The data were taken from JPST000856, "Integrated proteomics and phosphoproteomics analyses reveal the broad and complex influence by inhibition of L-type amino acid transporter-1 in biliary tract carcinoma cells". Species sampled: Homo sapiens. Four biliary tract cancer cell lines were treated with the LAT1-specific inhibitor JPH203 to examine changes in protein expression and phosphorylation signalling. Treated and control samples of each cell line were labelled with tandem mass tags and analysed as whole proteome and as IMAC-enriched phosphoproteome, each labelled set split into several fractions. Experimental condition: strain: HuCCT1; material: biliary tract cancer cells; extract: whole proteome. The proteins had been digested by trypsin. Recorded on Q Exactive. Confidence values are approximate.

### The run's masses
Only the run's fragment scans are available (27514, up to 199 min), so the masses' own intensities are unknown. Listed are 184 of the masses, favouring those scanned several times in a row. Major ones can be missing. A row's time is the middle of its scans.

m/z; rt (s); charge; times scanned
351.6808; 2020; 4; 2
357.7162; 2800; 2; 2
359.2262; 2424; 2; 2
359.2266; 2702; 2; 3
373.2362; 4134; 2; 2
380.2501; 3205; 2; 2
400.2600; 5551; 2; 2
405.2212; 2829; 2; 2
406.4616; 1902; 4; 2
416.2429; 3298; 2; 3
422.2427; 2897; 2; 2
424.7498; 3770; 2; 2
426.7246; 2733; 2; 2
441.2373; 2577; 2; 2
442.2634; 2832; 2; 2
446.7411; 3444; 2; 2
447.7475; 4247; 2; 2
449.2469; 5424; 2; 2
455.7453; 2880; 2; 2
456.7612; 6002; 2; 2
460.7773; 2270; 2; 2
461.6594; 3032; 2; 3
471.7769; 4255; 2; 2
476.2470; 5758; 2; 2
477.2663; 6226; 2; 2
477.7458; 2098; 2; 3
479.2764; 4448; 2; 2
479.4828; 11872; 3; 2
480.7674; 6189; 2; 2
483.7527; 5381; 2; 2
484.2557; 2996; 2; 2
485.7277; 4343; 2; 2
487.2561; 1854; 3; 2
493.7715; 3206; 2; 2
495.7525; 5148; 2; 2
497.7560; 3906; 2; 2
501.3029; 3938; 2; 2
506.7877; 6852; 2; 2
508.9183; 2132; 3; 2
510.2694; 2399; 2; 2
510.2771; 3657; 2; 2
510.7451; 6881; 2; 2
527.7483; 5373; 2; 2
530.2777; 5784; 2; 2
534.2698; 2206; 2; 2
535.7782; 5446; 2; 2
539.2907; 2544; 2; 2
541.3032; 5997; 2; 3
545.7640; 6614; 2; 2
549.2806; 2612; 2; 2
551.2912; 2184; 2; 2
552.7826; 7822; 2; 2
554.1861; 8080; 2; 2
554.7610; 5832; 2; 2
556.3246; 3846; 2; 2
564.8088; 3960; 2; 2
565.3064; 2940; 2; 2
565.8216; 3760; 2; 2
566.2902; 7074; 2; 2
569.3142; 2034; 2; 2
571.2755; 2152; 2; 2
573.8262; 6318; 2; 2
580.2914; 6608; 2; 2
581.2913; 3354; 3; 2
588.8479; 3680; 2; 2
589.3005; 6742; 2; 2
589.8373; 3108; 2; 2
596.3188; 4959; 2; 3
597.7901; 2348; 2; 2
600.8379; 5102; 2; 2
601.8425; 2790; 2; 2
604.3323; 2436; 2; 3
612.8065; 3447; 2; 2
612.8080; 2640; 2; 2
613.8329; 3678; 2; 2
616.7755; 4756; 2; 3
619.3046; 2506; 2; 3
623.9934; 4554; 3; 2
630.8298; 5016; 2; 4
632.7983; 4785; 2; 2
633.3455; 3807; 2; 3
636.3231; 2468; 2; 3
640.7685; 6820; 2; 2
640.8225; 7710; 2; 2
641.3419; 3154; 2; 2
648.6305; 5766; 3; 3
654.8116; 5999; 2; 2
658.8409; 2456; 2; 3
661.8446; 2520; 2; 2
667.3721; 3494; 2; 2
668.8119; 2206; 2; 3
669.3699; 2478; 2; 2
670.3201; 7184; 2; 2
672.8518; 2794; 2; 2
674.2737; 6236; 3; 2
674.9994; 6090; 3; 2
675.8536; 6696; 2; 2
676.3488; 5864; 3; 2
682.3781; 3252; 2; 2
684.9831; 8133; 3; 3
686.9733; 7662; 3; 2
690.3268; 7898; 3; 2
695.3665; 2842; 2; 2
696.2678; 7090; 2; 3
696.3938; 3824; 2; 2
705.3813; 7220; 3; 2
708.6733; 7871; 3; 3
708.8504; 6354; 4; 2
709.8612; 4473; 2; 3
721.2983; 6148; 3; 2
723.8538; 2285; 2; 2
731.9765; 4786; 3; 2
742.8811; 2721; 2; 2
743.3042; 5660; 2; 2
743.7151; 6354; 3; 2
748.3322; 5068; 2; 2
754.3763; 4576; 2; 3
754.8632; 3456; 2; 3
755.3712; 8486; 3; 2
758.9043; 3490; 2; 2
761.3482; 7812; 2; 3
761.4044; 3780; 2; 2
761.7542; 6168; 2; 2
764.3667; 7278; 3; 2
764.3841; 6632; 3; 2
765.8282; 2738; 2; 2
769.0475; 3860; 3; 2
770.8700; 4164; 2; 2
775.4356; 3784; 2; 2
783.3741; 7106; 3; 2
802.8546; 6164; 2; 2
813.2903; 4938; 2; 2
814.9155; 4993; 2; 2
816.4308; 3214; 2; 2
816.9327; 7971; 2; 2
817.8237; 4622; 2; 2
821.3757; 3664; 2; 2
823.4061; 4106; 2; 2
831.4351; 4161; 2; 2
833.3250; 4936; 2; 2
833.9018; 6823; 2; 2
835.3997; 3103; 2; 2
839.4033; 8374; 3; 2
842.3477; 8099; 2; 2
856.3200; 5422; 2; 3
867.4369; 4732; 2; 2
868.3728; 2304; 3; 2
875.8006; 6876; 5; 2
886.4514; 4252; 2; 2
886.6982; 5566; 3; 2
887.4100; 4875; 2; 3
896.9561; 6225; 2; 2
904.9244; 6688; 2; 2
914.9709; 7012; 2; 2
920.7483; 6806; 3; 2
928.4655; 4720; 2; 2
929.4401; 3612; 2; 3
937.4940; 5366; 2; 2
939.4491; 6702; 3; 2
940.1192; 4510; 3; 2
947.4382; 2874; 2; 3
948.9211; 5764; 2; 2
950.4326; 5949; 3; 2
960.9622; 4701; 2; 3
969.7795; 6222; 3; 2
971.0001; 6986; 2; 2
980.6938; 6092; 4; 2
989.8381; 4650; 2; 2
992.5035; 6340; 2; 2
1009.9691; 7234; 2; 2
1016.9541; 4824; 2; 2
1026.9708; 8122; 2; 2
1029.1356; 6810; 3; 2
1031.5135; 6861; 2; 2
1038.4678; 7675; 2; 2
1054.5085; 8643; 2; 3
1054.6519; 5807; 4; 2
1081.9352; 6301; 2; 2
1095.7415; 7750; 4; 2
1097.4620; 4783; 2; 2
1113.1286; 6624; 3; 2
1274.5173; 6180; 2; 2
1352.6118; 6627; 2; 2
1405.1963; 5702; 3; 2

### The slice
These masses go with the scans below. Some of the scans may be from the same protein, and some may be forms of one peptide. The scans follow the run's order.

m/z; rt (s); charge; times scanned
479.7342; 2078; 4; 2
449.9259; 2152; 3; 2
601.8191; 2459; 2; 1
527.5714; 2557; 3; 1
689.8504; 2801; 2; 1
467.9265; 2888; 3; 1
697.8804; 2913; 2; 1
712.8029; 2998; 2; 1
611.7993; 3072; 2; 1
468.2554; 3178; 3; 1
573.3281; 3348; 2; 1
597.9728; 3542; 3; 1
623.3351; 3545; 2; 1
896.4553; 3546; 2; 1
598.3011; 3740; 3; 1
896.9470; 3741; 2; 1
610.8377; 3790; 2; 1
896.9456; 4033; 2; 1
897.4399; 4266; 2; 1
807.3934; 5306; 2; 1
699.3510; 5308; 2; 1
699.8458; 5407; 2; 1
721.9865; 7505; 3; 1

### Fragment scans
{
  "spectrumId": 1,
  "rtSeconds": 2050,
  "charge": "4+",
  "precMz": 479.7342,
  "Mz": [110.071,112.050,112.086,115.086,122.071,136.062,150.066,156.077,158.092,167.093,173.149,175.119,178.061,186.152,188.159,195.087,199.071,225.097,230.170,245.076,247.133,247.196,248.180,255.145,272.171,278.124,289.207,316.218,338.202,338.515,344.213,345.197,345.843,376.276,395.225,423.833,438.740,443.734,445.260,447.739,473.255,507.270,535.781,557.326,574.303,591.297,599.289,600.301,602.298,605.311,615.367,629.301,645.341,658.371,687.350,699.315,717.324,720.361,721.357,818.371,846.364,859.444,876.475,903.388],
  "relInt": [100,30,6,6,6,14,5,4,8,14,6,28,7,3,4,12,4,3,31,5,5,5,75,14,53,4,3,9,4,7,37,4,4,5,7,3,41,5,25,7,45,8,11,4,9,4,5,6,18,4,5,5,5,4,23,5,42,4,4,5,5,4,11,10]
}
Top hit: unknown

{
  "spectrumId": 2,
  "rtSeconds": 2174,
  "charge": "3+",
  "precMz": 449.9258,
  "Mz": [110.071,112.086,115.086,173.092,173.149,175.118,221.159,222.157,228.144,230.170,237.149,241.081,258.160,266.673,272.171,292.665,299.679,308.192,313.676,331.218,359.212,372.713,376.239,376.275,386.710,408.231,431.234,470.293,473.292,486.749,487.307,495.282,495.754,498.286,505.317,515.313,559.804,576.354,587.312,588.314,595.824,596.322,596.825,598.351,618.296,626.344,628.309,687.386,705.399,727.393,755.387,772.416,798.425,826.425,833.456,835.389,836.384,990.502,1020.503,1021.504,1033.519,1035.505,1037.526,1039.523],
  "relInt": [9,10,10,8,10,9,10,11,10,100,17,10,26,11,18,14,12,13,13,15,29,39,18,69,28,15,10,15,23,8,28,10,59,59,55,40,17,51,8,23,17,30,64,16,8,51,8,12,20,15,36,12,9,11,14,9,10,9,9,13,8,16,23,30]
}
Top hit: [TMT6plex]-ERQEAEK[TMT6plex] (0.99)
From: U2 small nuclear ribonucleoprotein A' (SNRPA1, P09661)
Interpreted peaks: tag ion (230.170), y1 (376.275), b2-NH3 (498.286), y2 (505.317), b3-NH3 (626.344), y3 (576.354), b2 (515.313), b4-NH3 (755.387), b1 (359.212), b4(2+) (386.710), y2-H2O (487.307), b2(2+) (258.160), y4 (705.399), a1 (331.218), y5 (833.456), b3-NH3(2+) (313.676), y4-H2O (687.386), b4 (772.416), b5-NH3 (826.425), y6(2+) (495.282), immonium R-NH3 (112.086), b6(2+) (486.749)

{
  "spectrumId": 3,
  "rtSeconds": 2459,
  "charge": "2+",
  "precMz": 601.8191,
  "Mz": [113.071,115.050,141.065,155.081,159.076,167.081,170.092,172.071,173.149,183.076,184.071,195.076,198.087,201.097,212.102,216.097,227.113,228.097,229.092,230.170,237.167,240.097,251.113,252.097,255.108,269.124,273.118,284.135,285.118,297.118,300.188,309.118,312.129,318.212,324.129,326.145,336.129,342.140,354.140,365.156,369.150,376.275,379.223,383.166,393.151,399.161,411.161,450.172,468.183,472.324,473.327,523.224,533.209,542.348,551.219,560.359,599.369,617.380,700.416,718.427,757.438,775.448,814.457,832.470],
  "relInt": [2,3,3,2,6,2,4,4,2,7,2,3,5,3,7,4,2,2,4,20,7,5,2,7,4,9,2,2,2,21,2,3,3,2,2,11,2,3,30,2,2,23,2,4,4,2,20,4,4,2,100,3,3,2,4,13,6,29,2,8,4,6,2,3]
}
Top hit: QAGGGGGTGSPK[TMT6plex] (0.99)
From: Laminin subunit beta-3 (LAMB3, Q13751)
Interpreted peaks: y2 (473.327), b5-NH3 (354.140), y4 (617.380), y1 (376.275), b4-NH3 (297.118), tag ion (230.170), b6-NH3 (411.161), y3 (560.359), y5 (718.427), b2-NH3 (183.076), y4-H2O (599.369), GT internal (159.076), y6 (775.448), GGT-H2O internal (198.087), b3-NH3 (240.097), GGG internal (172.071), b7-NH3 (468.183), GGT internal (216.097), GGGG internal (229.092), y6-H2O (757.438), GG internal (115.050), y7 (832.470), GT-H2O internal (141.065), y3-H2O (542.348), GGGT internal (273.118), y5-H2O (700.416), y7-H2O (814.457), y6-H2O(2+) (379.223)

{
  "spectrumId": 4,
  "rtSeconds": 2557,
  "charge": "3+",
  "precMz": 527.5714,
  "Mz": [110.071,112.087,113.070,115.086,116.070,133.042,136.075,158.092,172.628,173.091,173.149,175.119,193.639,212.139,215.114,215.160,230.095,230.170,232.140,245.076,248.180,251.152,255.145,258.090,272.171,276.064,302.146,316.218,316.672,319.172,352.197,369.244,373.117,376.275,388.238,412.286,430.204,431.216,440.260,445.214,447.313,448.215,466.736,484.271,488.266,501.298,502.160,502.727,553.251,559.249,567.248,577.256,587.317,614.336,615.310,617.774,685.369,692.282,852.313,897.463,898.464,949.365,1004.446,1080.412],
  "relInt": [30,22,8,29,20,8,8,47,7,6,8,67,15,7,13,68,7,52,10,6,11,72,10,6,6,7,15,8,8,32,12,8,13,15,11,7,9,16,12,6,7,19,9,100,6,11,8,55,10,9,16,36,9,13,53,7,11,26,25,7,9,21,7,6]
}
Top hit: [TMT6plex]-RDMPC[Carbamidomethyl]DEESGR (0.99)
From: Laminin subunit beta-3 (LAMB3, Q13751)
Interpreted peaks: b2-NH3 (484.271), b2(2+) (251.152), y1 (175.119), b6(2+) (502.727), b3-NH3 (615.310), tag ion (230.170), y1-NH3 (158.092), y5 (577.256), y3 (319.172), y6 (692.282), y7 (852.313), immonium R-NH3 (112.087), y8 (949.365), y4 (448.215), b7(2+) (567.248), b1(2+) (193.639), y3-NH3 (302.146), PC[Carbamidomethyl]D internal (373.117), y2-NH3 (215.114), b2 (501.298), y2 (232.140), y5-H2O (559.249), y4-H2O (430.204), immonium C(cam) (133.042), b3(2+) (316.672), PC[Carbamidomethyl]DE internal (502.160), PC[Carbamidomethyl]-CO internal (230.095), C[Carbamidomethyl]D internal (276.064), b6 (1004.446), b5(2+) (445.214), y9 (1080.412), PC[Carbamidomethyl] internal (258.090), DE internal (245.076)

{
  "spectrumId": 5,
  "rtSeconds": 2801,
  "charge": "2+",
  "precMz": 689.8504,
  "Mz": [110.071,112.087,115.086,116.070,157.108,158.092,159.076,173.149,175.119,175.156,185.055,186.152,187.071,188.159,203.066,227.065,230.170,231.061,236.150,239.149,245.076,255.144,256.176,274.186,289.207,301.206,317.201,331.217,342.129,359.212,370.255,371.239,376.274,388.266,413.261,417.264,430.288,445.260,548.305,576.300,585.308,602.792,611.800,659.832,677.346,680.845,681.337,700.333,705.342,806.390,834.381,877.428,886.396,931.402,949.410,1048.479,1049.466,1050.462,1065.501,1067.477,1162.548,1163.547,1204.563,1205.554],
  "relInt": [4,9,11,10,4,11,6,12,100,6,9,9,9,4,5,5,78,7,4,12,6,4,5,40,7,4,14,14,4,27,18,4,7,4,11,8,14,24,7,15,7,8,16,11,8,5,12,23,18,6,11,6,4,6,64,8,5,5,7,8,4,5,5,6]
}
Top hit: [TMT6plex]-SQMEEDVRR (0.99)
From: Laminin subunit beta-3 (LAMB3, Q13751)
Interpreted peaks: y1 (175.119), tag ion (230.170), b6 (949.410), b2 (445.260), b4 (705.342), b3 (576.300), b1 (317.201), y2 (331.217), y3 (430.288), p-NH3(2+) (681.337), y3-NH3 (413.261), y1-NH3 (158.092), b5 (834.381), immonium R-NH3 (112.087), b7 (1048.479), b8(2+) (602.792), a2 (417.264), a4 (677.346), a3 (548.305), a1 (289.207), a5 (806.390), b6-H2O (931.402), ED internal (245.076), ED-H2O internal (227.065), p-H2O(2+) (680.845), VR internal (256.176), y1-H2O (157.108)

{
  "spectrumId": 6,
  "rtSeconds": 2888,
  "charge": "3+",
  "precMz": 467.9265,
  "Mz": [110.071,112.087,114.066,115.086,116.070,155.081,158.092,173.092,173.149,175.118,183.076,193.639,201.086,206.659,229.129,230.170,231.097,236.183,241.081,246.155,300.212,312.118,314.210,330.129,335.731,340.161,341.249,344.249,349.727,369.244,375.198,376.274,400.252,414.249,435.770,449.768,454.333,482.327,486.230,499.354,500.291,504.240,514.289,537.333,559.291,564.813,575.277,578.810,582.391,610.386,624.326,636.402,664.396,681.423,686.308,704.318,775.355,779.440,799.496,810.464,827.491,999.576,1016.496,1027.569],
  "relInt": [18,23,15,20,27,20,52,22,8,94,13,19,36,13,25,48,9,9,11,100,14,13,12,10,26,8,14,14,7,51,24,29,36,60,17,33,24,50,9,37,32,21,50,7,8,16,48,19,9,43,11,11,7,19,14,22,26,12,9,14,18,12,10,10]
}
Top hit: [TMT6plex]-RLQAEAEEAR (0.99)
From: Laminin subunit beta-3 (LAMB3, Q13751)
Interpreted peaks: y2 (246.155), y1 (175.118), b5(2+) (414.249), y1-NH3 (158.092), b2-NH3 (482.327), b7(2+) (514.289), y5 (575.277), tag ion (230.170), b3-NH3 (610.386), b2 (499.354), AE internal (201.086), b6(2+) (449.768), y7 (775.355), y2-NH3 (229.129), y3 (375.198), immonium R-NH3 (112.087), y6 (704.318), AE-CO internal (173.092), y4 (504.240), b1(2+) (193.639), b8(2+) (578.810), b4-NH3 (681.423), b5 (827.491), b5-NH3 (810.464), y6-H2O (686.308), AE-H2O internal (183.076), EAE-H2O internal (312.118), a7 (999.576), b3(2+) (314.210), y9 (1016.496), b7 (1027.569), EAE internal (330.129), a5 (799.496), y4-H2O (486.230), b4(2+) (349.727)

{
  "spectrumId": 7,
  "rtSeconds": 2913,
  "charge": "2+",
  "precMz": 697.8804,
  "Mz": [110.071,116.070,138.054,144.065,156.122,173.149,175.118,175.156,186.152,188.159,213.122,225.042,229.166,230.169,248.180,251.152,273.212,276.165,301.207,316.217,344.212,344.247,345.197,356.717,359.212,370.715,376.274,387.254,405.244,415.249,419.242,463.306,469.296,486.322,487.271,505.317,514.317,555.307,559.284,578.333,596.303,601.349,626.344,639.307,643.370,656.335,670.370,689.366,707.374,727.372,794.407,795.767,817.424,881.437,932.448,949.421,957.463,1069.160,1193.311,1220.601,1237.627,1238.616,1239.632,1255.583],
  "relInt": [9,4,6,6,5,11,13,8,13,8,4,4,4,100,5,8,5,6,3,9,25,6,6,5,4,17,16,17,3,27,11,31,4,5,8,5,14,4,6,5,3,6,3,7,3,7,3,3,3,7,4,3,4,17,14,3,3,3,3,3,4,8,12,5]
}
Top hit: [TMT6plex]-NAVSSEDSK[TMT6plex] (0.99)
From: DNA mismatch repair protein Msh3 (MSH3, P20585)
Interpreted peaks: tag ion (230.169), y2 (463.306), b2 (415.249), b1 (344.212), a2 (387.254), y6 (881.437), y1 (376.274), b3 (514.317), b7 (932.448), a1 (316.217), b4 (601.349), y3 (578.333), a3 (486.322), y5 (794.407), b6 (817.424), b5-H2O (670.370), y4 (707.374), p-NH3(2+) (689.366)

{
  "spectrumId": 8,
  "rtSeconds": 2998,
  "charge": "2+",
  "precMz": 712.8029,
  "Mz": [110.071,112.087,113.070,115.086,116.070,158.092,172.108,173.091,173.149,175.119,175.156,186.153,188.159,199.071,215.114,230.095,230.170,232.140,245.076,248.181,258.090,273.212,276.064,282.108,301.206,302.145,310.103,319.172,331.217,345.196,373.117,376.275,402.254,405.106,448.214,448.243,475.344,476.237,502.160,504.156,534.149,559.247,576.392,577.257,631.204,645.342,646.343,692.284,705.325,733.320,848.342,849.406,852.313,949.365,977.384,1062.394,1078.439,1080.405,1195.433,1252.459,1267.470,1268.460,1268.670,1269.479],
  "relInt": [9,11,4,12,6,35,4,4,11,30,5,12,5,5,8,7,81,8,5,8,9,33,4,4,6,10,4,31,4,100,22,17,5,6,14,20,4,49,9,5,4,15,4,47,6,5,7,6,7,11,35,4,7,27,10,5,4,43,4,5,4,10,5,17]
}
Relative to scan 4, this peptide measures about 156.10 Da lighter. The peaks in common include scan 4's y2, y3, y4, y5, y6, y7, y8 and y9. Moved by the same mass: scan 4's b2 to 345.196 (b1 here), b6 to 848.342 (b5 here).
Top hit: [TMT6plex]-DMPC[Carbamidomethyl]DEESGR (0.99)
From: Laminin subunit beta-3 (LAMB3, Q13751)
Interpreted peaks: b1 (345.196), tag ion (230.170), b2 (476.237), y5 (577.257), y9 (1080.405), y1-NH3 (158.092), b5 (848.342), y3 (319.172), y1 (175.119), y8 (949.365), PC[Carbamidomethyl]D internal (373.117), a2 (448.243), y5-H2O (559.247), y4 (448.214), b4 (733.320), immonium R-NH3 (112.087), b6 (977.384), y3-NH3 (302.145), PC[Carbamidomethyl] internal (258.090), PC[Carbamidomethyl]DE internal (502.160), y2 (232.140), y2-NH3 (215.114), y7 (852.313), a4 (705.325), PC[Carbamidomethyl]-CO internal (230.095), y6 (692.284), PC[Carbamidomethyl]DEE internal (631.204), C[Carbamidomethyl]DE internal (405.106), MPC[Carbamidomethyl]D internal (504.156), DE internal (245.076), y9-H2O (1062.394), C[Carbamidomethyl]DEE internal (534.149), C[Carbamidomethyl]D internal (276.064)

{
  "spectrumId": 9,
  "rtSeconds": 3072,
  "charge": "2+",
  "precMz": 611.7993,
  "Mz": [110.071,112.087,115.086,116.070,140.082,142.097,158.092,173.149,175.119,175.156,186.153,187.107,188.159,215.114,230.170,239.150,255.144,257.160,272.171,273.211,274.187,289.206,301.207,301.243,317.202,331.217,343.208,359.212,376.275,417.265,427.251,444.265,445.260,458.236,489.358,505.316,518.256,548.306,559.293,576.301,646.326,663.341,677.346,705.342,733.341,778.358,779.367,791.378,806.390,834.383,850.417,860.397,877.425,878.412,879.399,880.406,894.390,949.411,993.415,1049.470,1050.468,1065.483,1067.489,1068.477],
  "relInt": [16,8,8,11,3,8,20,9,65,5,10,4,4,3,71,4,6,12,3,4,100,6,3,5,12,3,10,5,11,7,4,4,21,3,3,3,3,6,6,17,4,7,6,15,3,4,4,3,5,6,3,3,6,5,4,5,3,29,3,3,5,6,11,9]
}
Relative to scan 5, this peptide measures about 156.10 Da lighter. Recurring here: that scan's b1, b2, b3, b4, b5, b6 and y1. Shifted by that mass: scan 5's y3 to 274.187 (y2 here).
Top hit: [TMT6plex]-SQMEEDVR (0.99)
From: Laminin subunit beta-3 (LAMB3, Q13751)
Interpreted peaks: y2 (274.187), tag ion (230.170), y1 (175.119), b6 (949.411), b2 (445.260), y1-NH3 (158.092), b3 (576.301), b4 (705.342), b1 (317.202), y2-NH3 (257.160), immonium R-NH3 (112.087), a2 (417.265), b5 (834.383), a1 (289.206), a4 (677.346), a3 (548.306), a5 (806.390), b2-H2O (427.251), y4 (518.256)

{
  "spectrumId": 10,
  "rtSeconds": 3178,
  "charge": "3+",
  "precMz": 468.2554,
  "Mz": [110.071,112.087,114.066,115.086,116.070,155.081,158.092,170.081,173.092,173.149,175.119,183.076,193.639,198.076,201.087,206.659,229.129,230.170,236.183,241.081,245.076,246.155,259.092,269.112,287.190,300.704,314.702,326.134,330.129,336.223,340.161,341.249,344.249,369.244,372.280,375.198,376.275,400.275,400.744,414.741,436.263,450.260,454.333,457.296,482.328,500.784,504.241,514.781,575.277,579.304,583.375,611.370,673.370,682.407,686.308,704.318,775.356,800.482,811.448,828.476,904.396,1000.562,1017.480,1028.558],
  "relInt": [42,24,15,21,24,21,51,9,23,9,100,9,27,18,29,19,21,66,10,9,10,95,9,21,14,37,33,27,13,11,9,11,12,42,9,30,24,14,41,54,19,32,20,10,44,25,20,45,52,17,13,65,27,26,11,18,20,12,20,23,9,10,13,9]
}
Relative to scan 6, this peptide measures about 0.99 Da heavier. Recurring here: that scan's b1(2+), y1, y2, y3, y4, y5, y6 and y7. Moved by the same mass, divided by the ion's charge: that scan's b3(2+) to 314.702, b5 to 828.476, b5(2+) to 414.741, b6(2+) to 450.260, b7 to 1028.558.
Top hit: [TMT6plex]-RLQ[Deamidated]AEAEEAR (0.99)
From: Laminin subunit beta-3 (LAMB3, Q13751)
Interpreted peaks: y1 (175.119), y2 (246.155), tag ion (230.170), b3-NH3 (611.370), b5(2+) (414.741), y5 (575.277), y1-NH3 (158.092), b7(2+) (514.781), b2-NH3 (482.328), b3(2+) (314.702), b6(2+) (450.260), y3 (375.198), Q[Deamidated]A internal (201.087), b1(2+) (193.639), b4-NH3 (682.407), immonium R-NH3 (112.087), b5 (828.476), Q[Deamidated]A-CO internal (173.092), y2-NH3 (229.129), b5-NH3 (811.448), y4 (504.241), y7 (775.356), y6 (704.318), b8(2+) (579.304), Q[Deamidated]AE internal (330.129), y9 (1017.480), a5 (800.482), y6-H2O (686.308), a7 (1000.562), EE-H2O internal (241.081), b7 (1028.558), y8 (904.396), EE internal (259.092)

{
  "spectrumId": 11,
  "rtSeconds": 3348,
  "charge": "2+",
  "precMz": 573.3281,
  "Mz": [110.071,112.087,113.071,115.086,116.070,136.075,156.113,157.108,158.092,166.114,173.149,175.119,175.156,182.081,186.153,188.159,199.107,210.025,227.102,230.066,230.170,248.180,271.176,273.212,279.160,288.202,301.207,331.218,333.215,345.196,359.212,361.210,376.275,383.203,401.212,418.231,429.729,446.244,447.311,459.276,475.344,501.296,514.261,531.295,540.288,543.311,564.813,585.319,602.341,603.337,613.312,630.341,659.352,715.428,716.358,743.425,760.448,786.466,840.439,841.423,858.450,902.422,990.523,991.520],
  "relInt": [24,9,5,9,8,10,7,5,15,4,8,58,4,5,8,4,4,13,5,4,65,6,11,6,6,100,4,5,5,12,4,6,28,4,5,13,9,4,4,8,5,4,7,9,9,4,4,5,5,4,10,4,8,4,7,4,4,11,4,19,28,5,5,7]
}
Top hit: [TMT6plex]-DRELDLR (0.95)
From: U2 small nuclear ribonucleoprotein A' (SNRPA1, P09661)
Interpreted peaks: y2 (288.202), tag ion (230.170), y1 (175.119), b5 (858.450), b5-NH3 (841.423), y1-NH3 (158.092), b1 (345.196), y2-NH3 (271.176), b3-NH3 (613.312), b5(2+) (429.729), immonium R-NH3 (112.087), RELD internal (514.261), a3 (602.341), y1-H2O (157.108), p-NH3(2+) (564.813), b4 (743.425), b5-H2O (840.439), b3 (630.341), b2 (501.296), a4 (715.428)

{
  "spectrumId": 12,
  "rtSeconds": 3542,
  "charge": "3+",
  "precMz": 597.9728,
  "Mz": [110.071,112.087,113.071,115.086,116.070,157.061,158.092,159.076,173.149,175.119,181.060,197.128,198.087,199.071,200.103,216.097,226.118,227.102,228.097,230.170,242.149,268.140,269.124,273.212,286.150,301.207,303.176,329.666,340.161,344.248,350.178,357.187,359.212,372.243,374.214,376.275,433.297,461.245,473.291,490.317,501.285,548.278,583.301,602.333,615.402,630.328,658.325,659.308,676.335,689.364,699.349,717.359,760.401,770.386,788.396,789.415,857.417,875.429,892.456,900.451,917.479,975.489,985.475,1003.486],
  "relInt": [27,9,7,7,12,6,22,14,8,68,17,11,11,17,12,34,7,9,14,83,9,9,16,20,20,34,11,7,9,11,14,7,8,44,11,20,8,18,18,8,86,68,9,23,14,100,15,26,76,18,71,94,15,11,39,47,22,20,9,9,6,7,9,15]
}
Top hit: [TMT6plex]-AAEESASQIQSSAQR (0.99)
From: Laminin subunit beta-3 (LAMB3, Q13751)
Interpreted peaks: b4 (630.328), b5 (717.359), b3 (501.285), tag ion (230.170), y6 (676.335), b5-H2O (699.349), y1 (175.119), y5 (548.278), y7 (789.415), b2 (372.243), b6 (788.396), SQ internal (216.097), b1 (301.207), y6-NH3 (659.308), a4 (602.333), b7-H2O (857.417), y1-NH3 (158.092), y2-NH3 (286.150), b7 (875.429), a1 (273.212), y4 (461.245), a3 (473.291), a5 (689.364), a6 (760.401), b8 (1003.486), y6-H2O (658.325), SA internal (159.076), AQ internal (200.103), SQ-H2O internal (198.087), a2 (344.248), y3 (374.214), y2 (303.176), b6-H2O (770.386), b8-H2O (985.475), y8-NH3 (900.451), QI internal (242.149), immonium R-NH3 (112.087), a8 (975.489), y6-H2O(2+) (329.666), y3-NH3 (357.187), y8 (917.479)

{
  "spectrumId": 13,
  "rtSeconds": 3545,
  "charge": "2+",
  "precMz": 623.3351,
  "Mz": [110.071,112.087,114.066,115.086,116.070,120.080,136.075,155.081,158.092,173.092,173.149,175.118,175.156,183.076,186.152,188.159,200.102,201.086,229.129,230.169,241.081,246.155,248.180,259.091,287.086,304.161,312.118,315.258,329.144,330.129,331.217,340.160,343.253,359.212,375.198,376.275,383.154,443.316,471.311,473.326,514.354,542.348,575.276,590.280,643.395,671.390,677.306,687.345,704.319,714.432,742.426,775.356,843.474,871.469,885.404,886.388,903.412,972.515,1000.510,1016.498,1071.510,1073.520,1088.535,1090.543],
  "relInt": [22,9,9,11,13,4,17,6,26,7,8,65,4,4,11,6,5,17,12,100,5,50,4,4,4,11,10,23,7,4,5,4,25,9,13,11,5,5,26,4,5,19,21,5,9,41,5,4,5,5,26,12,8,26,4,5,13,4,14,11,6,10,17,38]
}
Relative to scan 6, the neutral mass is about 156.10 Da lighter. Recurring here: that scan's y1, y2, y3, y5, y6 and y7. Moved by the same mass: that scan's b2 to 343.253 (b1 here), b5 to 671.390 (b4 here), b7 to 871.469 (b6 here).
Top hit: [TMT6plex]-LQAEAEEAR (0.99)
From: Laminin subunit beta-3 (LAMB3, Q13751)
Interpreted peaks: tag ion (230.169), y1 (175.118), y2 (246.155), b4 (671.390), b5 (742.426), y1-NH3 (158.092), b2 (471.311), b6 (871.469), b1 (343.253), a1 (315.258), y5 (575.276), b3 (542.348), AE internal (201.086), b7 (1000.510), y3 (375.198), y8 (903.412), y2-NH3 (229.129), y7 (775.356), EAE-H2O internal (312.118), a4 (643.395), immonium R-NH3 (112.087), a6 (843.474), QAE internal (329.144), AE-CO internal (173.092), y8-NH3 (886.388), y6 (704.319), a3 (514.354), QA internal (200.102), a2 (443.316), EE-H2O internal (241.081), a5 (714.432), AE-H2O internal (183.076), y8-H2O (885.404), EAE internal (330.129), a7 (972.515), EE internal (259.091)

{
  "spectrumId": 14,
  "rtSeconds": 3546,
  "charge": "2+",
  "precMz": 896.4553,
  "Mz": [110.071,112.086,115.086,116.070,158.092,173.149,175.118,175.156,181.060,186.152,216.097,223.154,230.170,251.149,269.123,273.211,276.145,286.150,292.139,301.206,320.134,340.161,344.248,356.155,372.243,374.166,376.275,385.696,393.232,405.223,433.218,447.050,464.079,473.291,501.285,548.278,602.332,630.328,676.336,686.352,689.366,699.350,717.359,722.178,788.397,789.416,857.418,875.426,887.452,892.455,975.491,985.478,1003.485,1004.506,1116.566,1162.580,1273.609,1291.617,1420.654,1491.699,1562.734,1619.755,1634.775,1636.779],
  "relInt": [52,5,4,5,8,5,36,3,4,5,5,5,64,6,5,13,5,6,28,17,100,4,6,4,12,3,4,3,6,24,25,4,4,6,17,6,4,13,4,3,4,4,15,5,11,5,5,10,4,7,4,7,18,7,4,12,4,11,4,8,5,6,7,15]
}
The same neutral mass as scan 12, at another charge and at about the same time. The peaks in common include scan 12's b5, b6, b7, b8, y1, y5, y6 and y7.
Top hit: [TMT6plex]-AAEESASQIQSSAQR (0.99)
From: Laminin subunit beta-3 (LAMB3, Q13751)
Interpreted peaks: tag ion (230.170), y1 (175.118), b8 (1003.485), b1 (301.206), b3 (501.285), b5 (717.359), a1 (273.211), b4 (630.328), y11 (1162.580), b2 (372.243), y12 (1291.617), b6 (788.397), b7 (875.426), y1-NH3 (158.092), y14 (1491.699), y9 (1004.506), b8-H2O (985.478), y2-NH3 (286.150), a3 (473.291), y5 (548.278), a2 (344.248), immonium R-NH3 (112.086), y7 (789.416), b7-H2O (857.418), y13 (1420.654), y12-H2O (1273.609), y6 (676.336), b5-H2O (699.350), a4 (602.332), a5 (689.366), b9 (1116.566), a8 (975.491), p-H2O(2+) (887.452), SASQ internal (374.166)

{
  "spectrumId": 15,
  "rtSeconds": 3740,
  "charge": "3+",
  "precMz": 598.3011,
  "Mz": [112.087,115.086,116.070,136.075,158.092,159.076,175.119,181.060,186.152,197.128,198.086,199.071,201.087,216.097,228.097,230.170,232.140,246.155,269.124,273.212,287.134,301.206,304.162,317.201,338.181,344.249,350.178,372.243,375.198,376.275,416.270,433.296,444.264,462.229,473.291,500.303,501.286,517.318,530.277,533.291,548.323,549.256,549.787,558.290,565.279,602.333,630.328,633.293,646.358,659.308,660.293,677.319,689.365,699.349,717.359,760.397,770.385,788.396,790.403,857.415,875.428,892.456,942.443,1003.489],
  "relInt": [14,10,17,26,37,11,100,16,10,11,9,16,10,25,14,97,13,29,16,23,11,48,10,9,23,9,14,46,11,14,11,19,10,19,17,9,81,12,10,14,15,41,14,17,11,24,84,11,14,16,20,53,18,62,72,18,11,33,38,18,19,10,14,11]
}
Relative to scan 12, this peptide measures about 0.98 Da heavier. Shared peaks include scan 12's b2, b3, b4, b5, b6, b7, b8 and y1. Moved by the same mass: scan 12's y2 to 304.162, y3 to 375.198, y4 to 462.229, y5 to 549.256, y6 to 677.319.
Top hit: [TMT6plex]-AAEESASQIQSSAQ[Deamidated]R (0.99)
From: Laminin subunit beta-3 (LAMB3, Q13751)
Interpreted peaks: y1 (175.119), tag ion (230.170), b4 (630.328), b3 (501.286), b5 (717.359), b5-H2O (699.349), y6 (677.319), b1 (301.206), b2 (372.243), y5 (549.256), y7 (790.403), y1-NH3 (158.092), b6 (788.396), SQ internal (216.097), a4 (602.333), a1 (273.212), y6-NH3 (660.293), y4 (462.229), b7 (875.428), a6 (760.397), b7-H2O (857.415), a5 (689.365), a3 (473.291), y6-H2O (659.308), immonium R-NH3 (112.087), b6-H2O (770.385), b8 (1003.489), SA internal (159.076), y3 (375.198), y2-NH3 (287.134), y2 (304.162), AE internal (201.087), SQ-H2O internal (198.086), a2 (344.249)

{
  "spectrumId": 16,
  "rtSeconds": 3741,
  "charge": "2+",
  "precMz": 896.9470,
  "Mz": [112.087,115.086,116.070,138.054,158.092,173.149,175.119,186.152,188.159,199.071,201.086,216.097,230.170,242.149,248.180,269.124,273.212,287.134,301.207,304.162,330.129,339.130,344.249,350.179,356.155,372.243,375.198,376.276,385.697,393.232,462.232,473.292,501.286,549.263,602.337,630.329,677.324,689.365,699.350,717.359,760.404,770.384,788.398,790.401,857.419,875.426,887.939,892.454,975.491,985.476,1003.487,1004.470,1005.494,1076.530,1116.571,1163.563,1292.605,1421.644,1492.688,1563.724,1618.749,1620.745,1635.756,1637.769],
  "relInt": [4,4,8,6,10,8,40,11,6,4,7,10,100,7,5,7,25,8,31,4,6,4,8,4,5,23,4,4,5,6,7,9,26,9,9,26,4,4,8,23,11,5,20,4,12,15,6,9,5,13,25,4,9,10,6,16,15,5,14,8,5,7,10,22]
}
The same neutral mass as scan 15, in a different charge state and at about the same time. Recurring here: scan 15's b8, y1, y2, y3, y4, y5, y6 and y7.
Top hit: [TMT6plex]-AAEESASQIQSSAQ[Deamidated]R (0.99)
From: Laminin subunit beta-3 (LAMB3, Q13751)
Interpreted peaks: tag ion (230.170), y1 (175.119), b1 (301.207), b4 (630.329), b3 (501.286), a1 (273.212), b8 (1003.487), b2 (372.243), b5 (717.359), b6 (788.398), y11 (1163.563), y12 (1292.605), b7 (875.426), y14 (1492.688), b8-H2O (985.476), b7-H2O (857.419), a6 (760.404), SQ internal (216.097), y10 (1076.530), y1-NH3 (158.092), a4 (602.337), y5 (549.263), y9 (1005.494), a3 (473.292), y2-NH3 (287.134), a2 (344.249), b5-H2O (699.350), QI internal (242.149), AE internal (201.086), y4 (462.232), p-H2O(2+) (887.939), b9 (1116.571), AEE internal (330.129), b6-H2O (770.384), y13 (1421.644), a8 (975.491), a5 (689.365), y6 (677.324), y2 (304.162), y3 (375.198), immonium R-NH3 (112.087), y7 (790.401)

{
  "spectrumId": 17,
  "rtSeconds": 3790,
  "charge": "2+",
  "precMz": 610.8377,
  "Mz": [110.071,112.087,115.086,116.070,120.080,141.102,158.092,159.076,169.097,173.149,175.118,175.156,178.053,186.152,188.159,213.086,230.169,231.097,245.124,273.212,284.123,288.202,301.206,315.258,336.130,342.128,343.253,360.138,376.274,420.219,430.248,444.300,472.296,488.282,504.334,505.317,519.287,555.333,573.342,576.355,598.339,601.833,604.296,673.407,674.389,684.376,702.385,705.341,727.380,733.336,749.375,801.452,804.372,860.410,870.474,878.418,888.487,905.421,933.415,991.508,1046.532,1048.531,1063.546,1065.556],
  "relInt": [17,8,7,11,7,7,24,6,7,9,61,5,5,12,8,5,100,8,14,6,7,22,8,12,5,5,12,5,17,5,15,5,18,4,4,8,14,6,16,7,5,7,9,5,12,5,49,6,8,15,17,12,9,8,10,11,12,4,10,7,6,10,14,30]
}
Top hit: [TMT6plex]-LETQ[Deamidated]VSASR (0.99)
From: Laminin subunit beta-3 (LAMB3, Q13751)
Interpreted peaks: tag ion (230.169), y1 (175.118), b4 (702.385), y1-NH3 (158.092), b2 (472.296), y7 (749.375), b3 (573.342), y5 (519.287), y2-NH3 (245.124), a4 (674.389), a1 (315.258), b6 (888.487), b5 (801.452), b1 (343.253), y8 (878.418), b6-H2O (870.474), immonium R-NH3 (112.087), y8-H2O (860.410), p-H2O(2+) (601.833), b3-H2O (555.333), y4 (420.219), ETQ[Deamidated]-H2O internal (342.128), a2 (444.300), ETQ[Deamidated] internal (360.138), b4-H2O (684.376)

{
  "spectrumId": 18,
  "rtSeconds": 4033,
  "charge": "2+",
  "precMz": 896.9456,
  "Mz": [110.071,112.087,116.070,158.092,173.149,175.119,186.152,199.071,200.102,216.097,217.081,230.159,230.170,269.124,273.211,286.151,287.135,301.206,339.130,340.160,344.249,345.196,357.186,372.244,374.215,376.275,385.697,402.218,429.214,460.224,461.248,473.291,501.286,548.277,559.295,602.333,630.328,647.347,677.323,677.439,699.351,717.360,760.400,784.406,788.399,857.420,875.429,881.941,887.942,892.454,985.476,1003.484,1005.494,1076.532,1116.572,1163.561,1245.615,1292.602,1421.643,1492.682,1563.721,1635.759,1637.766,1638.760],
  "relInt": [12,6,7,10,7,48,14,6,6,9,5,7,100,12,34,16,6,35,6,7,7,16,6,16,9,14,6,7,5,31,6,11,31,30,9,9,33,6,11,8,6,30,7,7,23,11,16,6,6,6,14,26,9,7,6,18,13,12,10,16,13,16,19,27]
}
Same precursor as scan 16, but 5 min later. A modification may sit on another residue here, which would move the fragments between the two sites. The peaks in common include scan 16's y1, y6, y9, y10, y11, y12, y13 and y14.
Top hit: [TMT6plex]-AAEESASQIQ[Deamidated]SSAQR (0.99)
From: Laminin subunit beta-3 (LAMB3, Q13751)
Interpreted peaks: tag ion (230.170), y1 (175.119), b1 (301.206), a1 (273.211), b4 (630.328), b3 (501.286), y5 (548.277), b5 (717.360), b8 (1003.484), b6 (788.399), y11 (1163.561), b7 (875.429), b2 (372.244), y14 (1492.682), y2-NH3 (286.151), b8-H2O (985.476), b10 (1245.615), ASQ-H2O internal (269.124), y12 (1292.602), a3 (473.291), y6 (677.323), b7-H2O (857.420), y1-NH3 (158.092), y13 (1421.643), y9 (1005.494), y3 (374.215), a4 (602.333), SQ internal (216.097), a2 (344.249), a6 (760.400), y10 (1076.532), b9 (1116.572), y3-NH3 (357.186), ES-H2O internal (199.071), ASQ internal (287.135), immonium R-NH3 (112.087), y4 (461.248), AQ internal (200.102), p-H2O(2+) (887.942), b5-H2O (699.351), ES internal (217.081)

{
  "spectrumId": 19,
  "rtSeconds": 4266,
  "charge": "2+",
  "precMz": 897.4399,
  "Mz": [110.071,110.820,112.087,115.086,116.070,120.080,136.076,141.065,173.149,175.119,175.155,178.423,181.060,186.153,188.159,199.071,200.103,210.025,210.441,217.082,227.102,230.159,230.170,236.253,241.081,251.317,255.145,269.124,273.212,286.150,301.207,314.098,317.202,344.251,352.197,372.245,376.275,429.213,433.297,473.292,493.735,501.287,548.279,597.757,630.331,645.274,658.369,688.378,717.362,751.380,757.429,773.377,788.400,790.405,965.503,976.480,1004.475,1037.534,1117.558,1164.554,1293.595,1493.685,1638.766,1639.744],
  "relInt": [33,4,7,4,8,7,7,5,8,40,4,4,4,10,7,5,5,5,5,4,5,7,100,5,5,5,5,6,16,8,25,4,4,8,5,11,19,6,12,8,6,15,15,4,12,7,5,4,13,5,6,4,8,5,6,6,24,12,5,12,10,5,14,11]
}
Compared with scan 15, this peptide measures about 0.98 Da heavier. Recurring here: that scan's b1, b2, b3, b4, b5, b6, y1 and y7. Shifted by that mass: that scan's b8 to 1004.475.
Top hit: [TMT6plex]-AAEESASQ[Deamidated]IQ[Deamidated]SSAQR (0.95)
From: Laminin subunit beta-3 (LAMB3, Q13751)
Interpreted peaks: tag ion (230.170), y1 (175.119), b1 (301.207), b8 (1004.475), a1 (273.212), b3 (501.287), y5 (548.279), b5 (717.362), y11 (1164.554), b4 (630.331), b2 (372.245), y12 (1293.595), y2-NH3 (286.150), a3 (473.292), b6 (788.400), a2 (344.251), immonium R-NH3 (112.087), a8 (976.480), y7 (790.405), y14 (1493.685), b9 (1117.558), y7-NH3 (773.377)

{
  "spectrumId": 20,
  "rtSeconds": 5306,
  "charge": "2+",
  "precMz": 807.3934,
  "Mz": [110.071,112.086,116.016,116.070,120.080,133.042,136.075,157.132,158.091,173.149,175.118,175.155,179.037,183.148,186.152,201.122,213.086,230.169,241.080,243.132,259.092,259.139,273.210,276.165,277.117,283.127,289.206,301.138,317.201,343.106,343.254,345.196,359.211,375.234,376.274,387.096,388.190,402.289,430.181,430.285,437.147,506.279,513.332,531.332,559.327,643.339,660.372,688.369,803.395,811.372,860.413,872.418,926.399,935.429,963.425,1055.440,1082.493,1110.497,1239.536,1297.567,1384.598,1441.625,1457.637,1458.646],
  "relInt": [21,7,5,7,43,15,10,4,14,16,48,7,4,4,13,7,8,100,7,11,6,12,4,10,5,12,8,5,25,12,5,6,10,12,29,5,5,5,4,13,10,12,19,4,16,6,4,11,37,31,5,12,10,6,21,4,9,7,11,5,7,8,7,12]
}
Top hit: [TMT6plex]-SLEEDC[Carbamidomethyl]FEVTR (0.90)
From: Unconventional myosin-XIX (MYO19, Q96H55)
Interpreted peaks: tag ion (230.169), y1 (175.118), immonium F (120.080), b5 (803.395), y6 (811.372), b1 (317.201), b6 (963.425), b3 (559.327), immonium C(cam) (133.042), y1-NH3 (158.091), b2 (430.285), y2-NH3 (259.139), y3 (375.234), b4 (688.369), LE internal (243.132), b8 (1239.536), y2 (276.165), y7 (926.399), C[Carbamidomethyl]FE internal (437.147), a7 (1082.493), a1 (289.206), immonium R-NH3 (112.086), EE-H2O internal (241.080), VT internal (201.122), b7 (1110.497), EE internal (259.092), a6 (935.429), FE internal (277.117), y10 (1297.567), a2 (402.289), a3 (531.332), y8 (1055.440), a4 (660.372)

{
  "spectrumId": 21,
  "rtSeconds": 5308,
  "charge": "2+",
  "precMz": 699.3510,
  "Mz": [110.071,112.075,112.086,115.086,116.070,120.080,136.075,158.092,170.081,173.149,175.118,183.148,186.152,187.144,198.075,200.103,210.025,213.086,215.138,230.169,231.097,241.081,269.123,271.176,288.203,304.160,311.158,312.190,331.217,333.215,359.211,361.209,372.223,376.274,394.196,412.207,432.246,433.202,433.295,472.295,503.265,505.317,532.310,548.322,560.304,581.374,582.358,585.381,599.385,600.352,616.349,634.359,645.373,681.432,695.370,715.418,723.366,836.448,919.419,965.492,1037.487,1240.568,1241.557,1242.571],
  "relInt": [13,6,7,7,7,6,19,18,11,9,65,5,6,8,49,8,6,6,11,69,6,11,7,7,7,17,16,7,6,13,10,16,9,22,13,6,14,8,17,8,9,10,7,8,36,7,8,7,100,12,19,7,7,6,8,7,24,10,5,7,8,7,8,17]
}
Top hit: [TMT6plex]-MAQYLEEER (0.99)
From: Coiled-coil domain-containing protein 6 (CCDC6, Q16204)
Interpreted peaks: tag ion (230.169), y1 (175.118), b3 (560.304), b4 (723.366), immonium Y (136.075), y1-NH3 (158.092), y2 (304.160), b1 (361.209), b2 (432.246), a1 (333.215), b5 (836.448), y3 (433.202), a4 (695.370), y8 (1037.487), b6 (965.492), a3 (532.310), immonium R-NH3 (112.086)

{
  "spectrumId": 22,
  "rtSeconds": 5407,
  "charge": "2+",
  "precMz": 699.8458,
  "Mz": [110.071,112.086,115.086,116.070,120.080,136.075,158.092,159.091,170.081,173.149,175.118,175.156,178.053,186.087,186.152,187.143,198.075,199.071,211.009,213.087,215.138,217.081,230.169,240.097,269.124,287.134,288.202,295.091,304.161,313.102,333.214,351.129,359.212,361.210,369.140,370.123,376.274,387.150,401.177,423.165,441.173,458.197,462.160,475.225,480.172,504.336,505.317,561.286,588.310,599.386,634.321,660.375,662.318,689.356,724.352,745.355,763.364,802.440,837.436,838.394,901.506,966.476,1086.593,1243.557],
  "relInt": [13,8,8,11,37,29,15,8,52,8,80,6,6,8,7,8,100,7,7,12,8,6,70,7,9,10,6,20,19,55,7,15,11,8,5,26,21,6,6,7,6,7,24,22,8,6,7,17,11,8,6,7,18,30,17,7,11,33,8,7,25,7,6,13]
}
Compared with scan 21, this peptide measures about 0.99 Da heavier. Recurring here: that scan's b1, y1 and y2. Shifted by that mass: scan 21's b3 to 561.286, b4 to 724.352, b5 to 837.436, b6 to 966.476.
Top hit: [TMT6plex]-MAQ[Deamidated]YLEEER (0.98)
From: Coiled-coil domain-containing protein 6 (CCDC6, Q16204)
Interpreted peaks: y1 (175.118), tag ion (230.169), immonium Y (136.075), y2 (304.161), b4 (724.352), b3 (561.286), y1-NH3 (158.092), y2-NH3 (287.134), immonium R-NH3 (112.086), b5 (837.436), b1 (361.210), y6 (838.394), b6 (966.476), a1 (333.214)

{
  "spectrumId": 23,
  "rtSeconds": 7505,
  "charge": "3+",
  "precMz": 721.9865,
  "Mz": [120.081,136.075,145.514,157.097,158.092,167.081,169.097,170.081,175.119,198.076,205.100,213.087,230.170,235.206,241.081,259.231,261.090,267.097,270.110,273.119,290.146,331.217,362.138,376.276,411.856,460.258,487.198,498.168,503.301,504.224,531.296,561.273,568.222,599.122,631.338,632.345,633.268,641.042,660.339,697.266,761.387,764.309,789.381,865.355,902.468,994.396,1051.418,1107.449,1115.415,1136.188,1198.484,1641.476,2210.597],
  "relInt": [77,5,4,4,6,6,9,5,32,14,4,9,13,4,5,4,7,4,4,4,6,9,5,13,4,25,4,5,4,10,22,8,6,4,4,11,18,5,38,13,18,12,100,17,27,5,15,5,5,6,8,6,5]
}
Top hit: [TMT6plex]-TEAEELFGETMEMM[Oxidation]DR (0.55) / [TMT6plex]-TEAEELFGETMEM[Oxidation]MDR (0.40)
Too few site-determining ions to place the modification firmly.
From: Laminin subunit beta-3 (LAMB3, Q13751)
Interpreted peaks for the leading candidate: b5 (789.381), immonium F (120.081), b4 (660.339), y1 (175.119), b6 (902.468), b2 (460.258), b3 (531.296), y5-CH4SO (633.268), a5 (761.387), y7-CH4SO (865.355), y9-CH4SO (1051.418), tag ion (230.170), y5 (697.266), y6-CH4SO (764.309), a4 (632.345), y4-CH4SO (504.224), b1 (331.217), y10-CH4SO (1198.484), ME internal (261.090), y2 (290.146), y4 (568.222), y1-NH3 (158.092), y8-CH4SO (994.396), y9 (1115.415), ETM internal (362.138), y2-NH3 (273.119), a3 (503.301)

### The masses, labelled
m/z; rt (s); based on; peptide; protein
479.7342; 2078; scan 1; unlabelled; -
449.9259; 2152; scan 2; [TMT6plex]-ERQEAEK[TMT6plex]; SNRPA1
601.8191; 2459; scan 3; QAGGGGGTGSPK[TMT6plex]; LAMB3
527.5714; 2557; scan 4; [TMT6plex]-RDMPC[Carbamidomethyl]DEESGR; LAMB3
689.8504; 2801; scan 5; [TMT6plex]-SQMEEDVRR; LAMB3
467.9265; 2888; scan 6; [TMT6plex]-RLQAEAEEAR; LAMB3
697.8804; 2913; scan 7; [TMT6plex]-NAVSSEDSK[TMT6plex]; MSH3
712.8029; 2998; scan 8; [TMT6plex]-DMPC[Carbamidomethyl]DEESGR; LAMB3
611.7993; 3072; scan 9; [TMT6plex]-SQMEEDVR; LAMB3
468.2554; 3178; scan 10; [TMT6plex]-RLQ[Deamidated]AEAEEAR; LAMB3
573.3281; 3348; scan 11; [TMT6plex]-DRELDLR; SNRPA1
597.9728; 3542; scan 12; [TMT6plex]-AAEESASQIQSSAQR; LAMB3
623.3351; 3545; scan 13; [TMT6plex]-LQAEAEEAR; LAMB3
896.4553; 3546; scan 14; [TMT6plex]-AAEESASQIQSSAQR; LAMB3
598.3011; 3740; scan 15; [TMT6plex]-AAEESASQIQSSAQ[Deamidated]R; LAMB3
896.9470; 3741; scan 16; [TMT6plex]-AAEESASQIQSSAQ[Deamidated]R; LAMB3
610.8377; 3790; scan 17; [TMT6plex]-LETQ[Deamidated]VSASR; LAMB3
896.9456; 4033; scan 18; [TMT6plex]-AAEESASQIQ[Deamidated]SSAQR; LAMB3
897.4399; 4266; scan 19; [TMT6plex]-AAEESASQ[Deamidated]IQ[Deamidated]SSAQR; LAMB3
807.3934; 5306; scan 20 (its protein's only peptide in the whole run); [TMT6plex]-SLEEDC[Carbamidomethyl]FEVTR; MYO19 (rests on one peptide)
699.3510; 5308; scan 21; [TMT6plex]-MAQYLEEER; CCDC6
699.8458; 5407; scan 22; [TMT6plex]-MAQ[Deamidated]YLEEER; CCDC6
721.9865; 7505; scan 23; [TMT6plex]-TEAEELFGETMEMM[Oxidation]DR (site uncertain); LAMB3

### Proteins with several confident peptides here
- Scans 2 and 11: 2 peptides of U2 small nuclear ribonucleoprotein A' (SNRPA1, P09661). These scans cover residues 21-27 and 154-160 of its 255 residues.
- Scans 3, 4, 5, 6, 8, 9, 10, 12, 13, 14, 15, 16, 17, 18, 19 and 23: 10 peptides of Laminin subunit beta-3 (LAMB3, Q13751). These scans cover residues 440-450, 755-766, 855-887, 961-970 and 1110-1125 of its 1172 residues.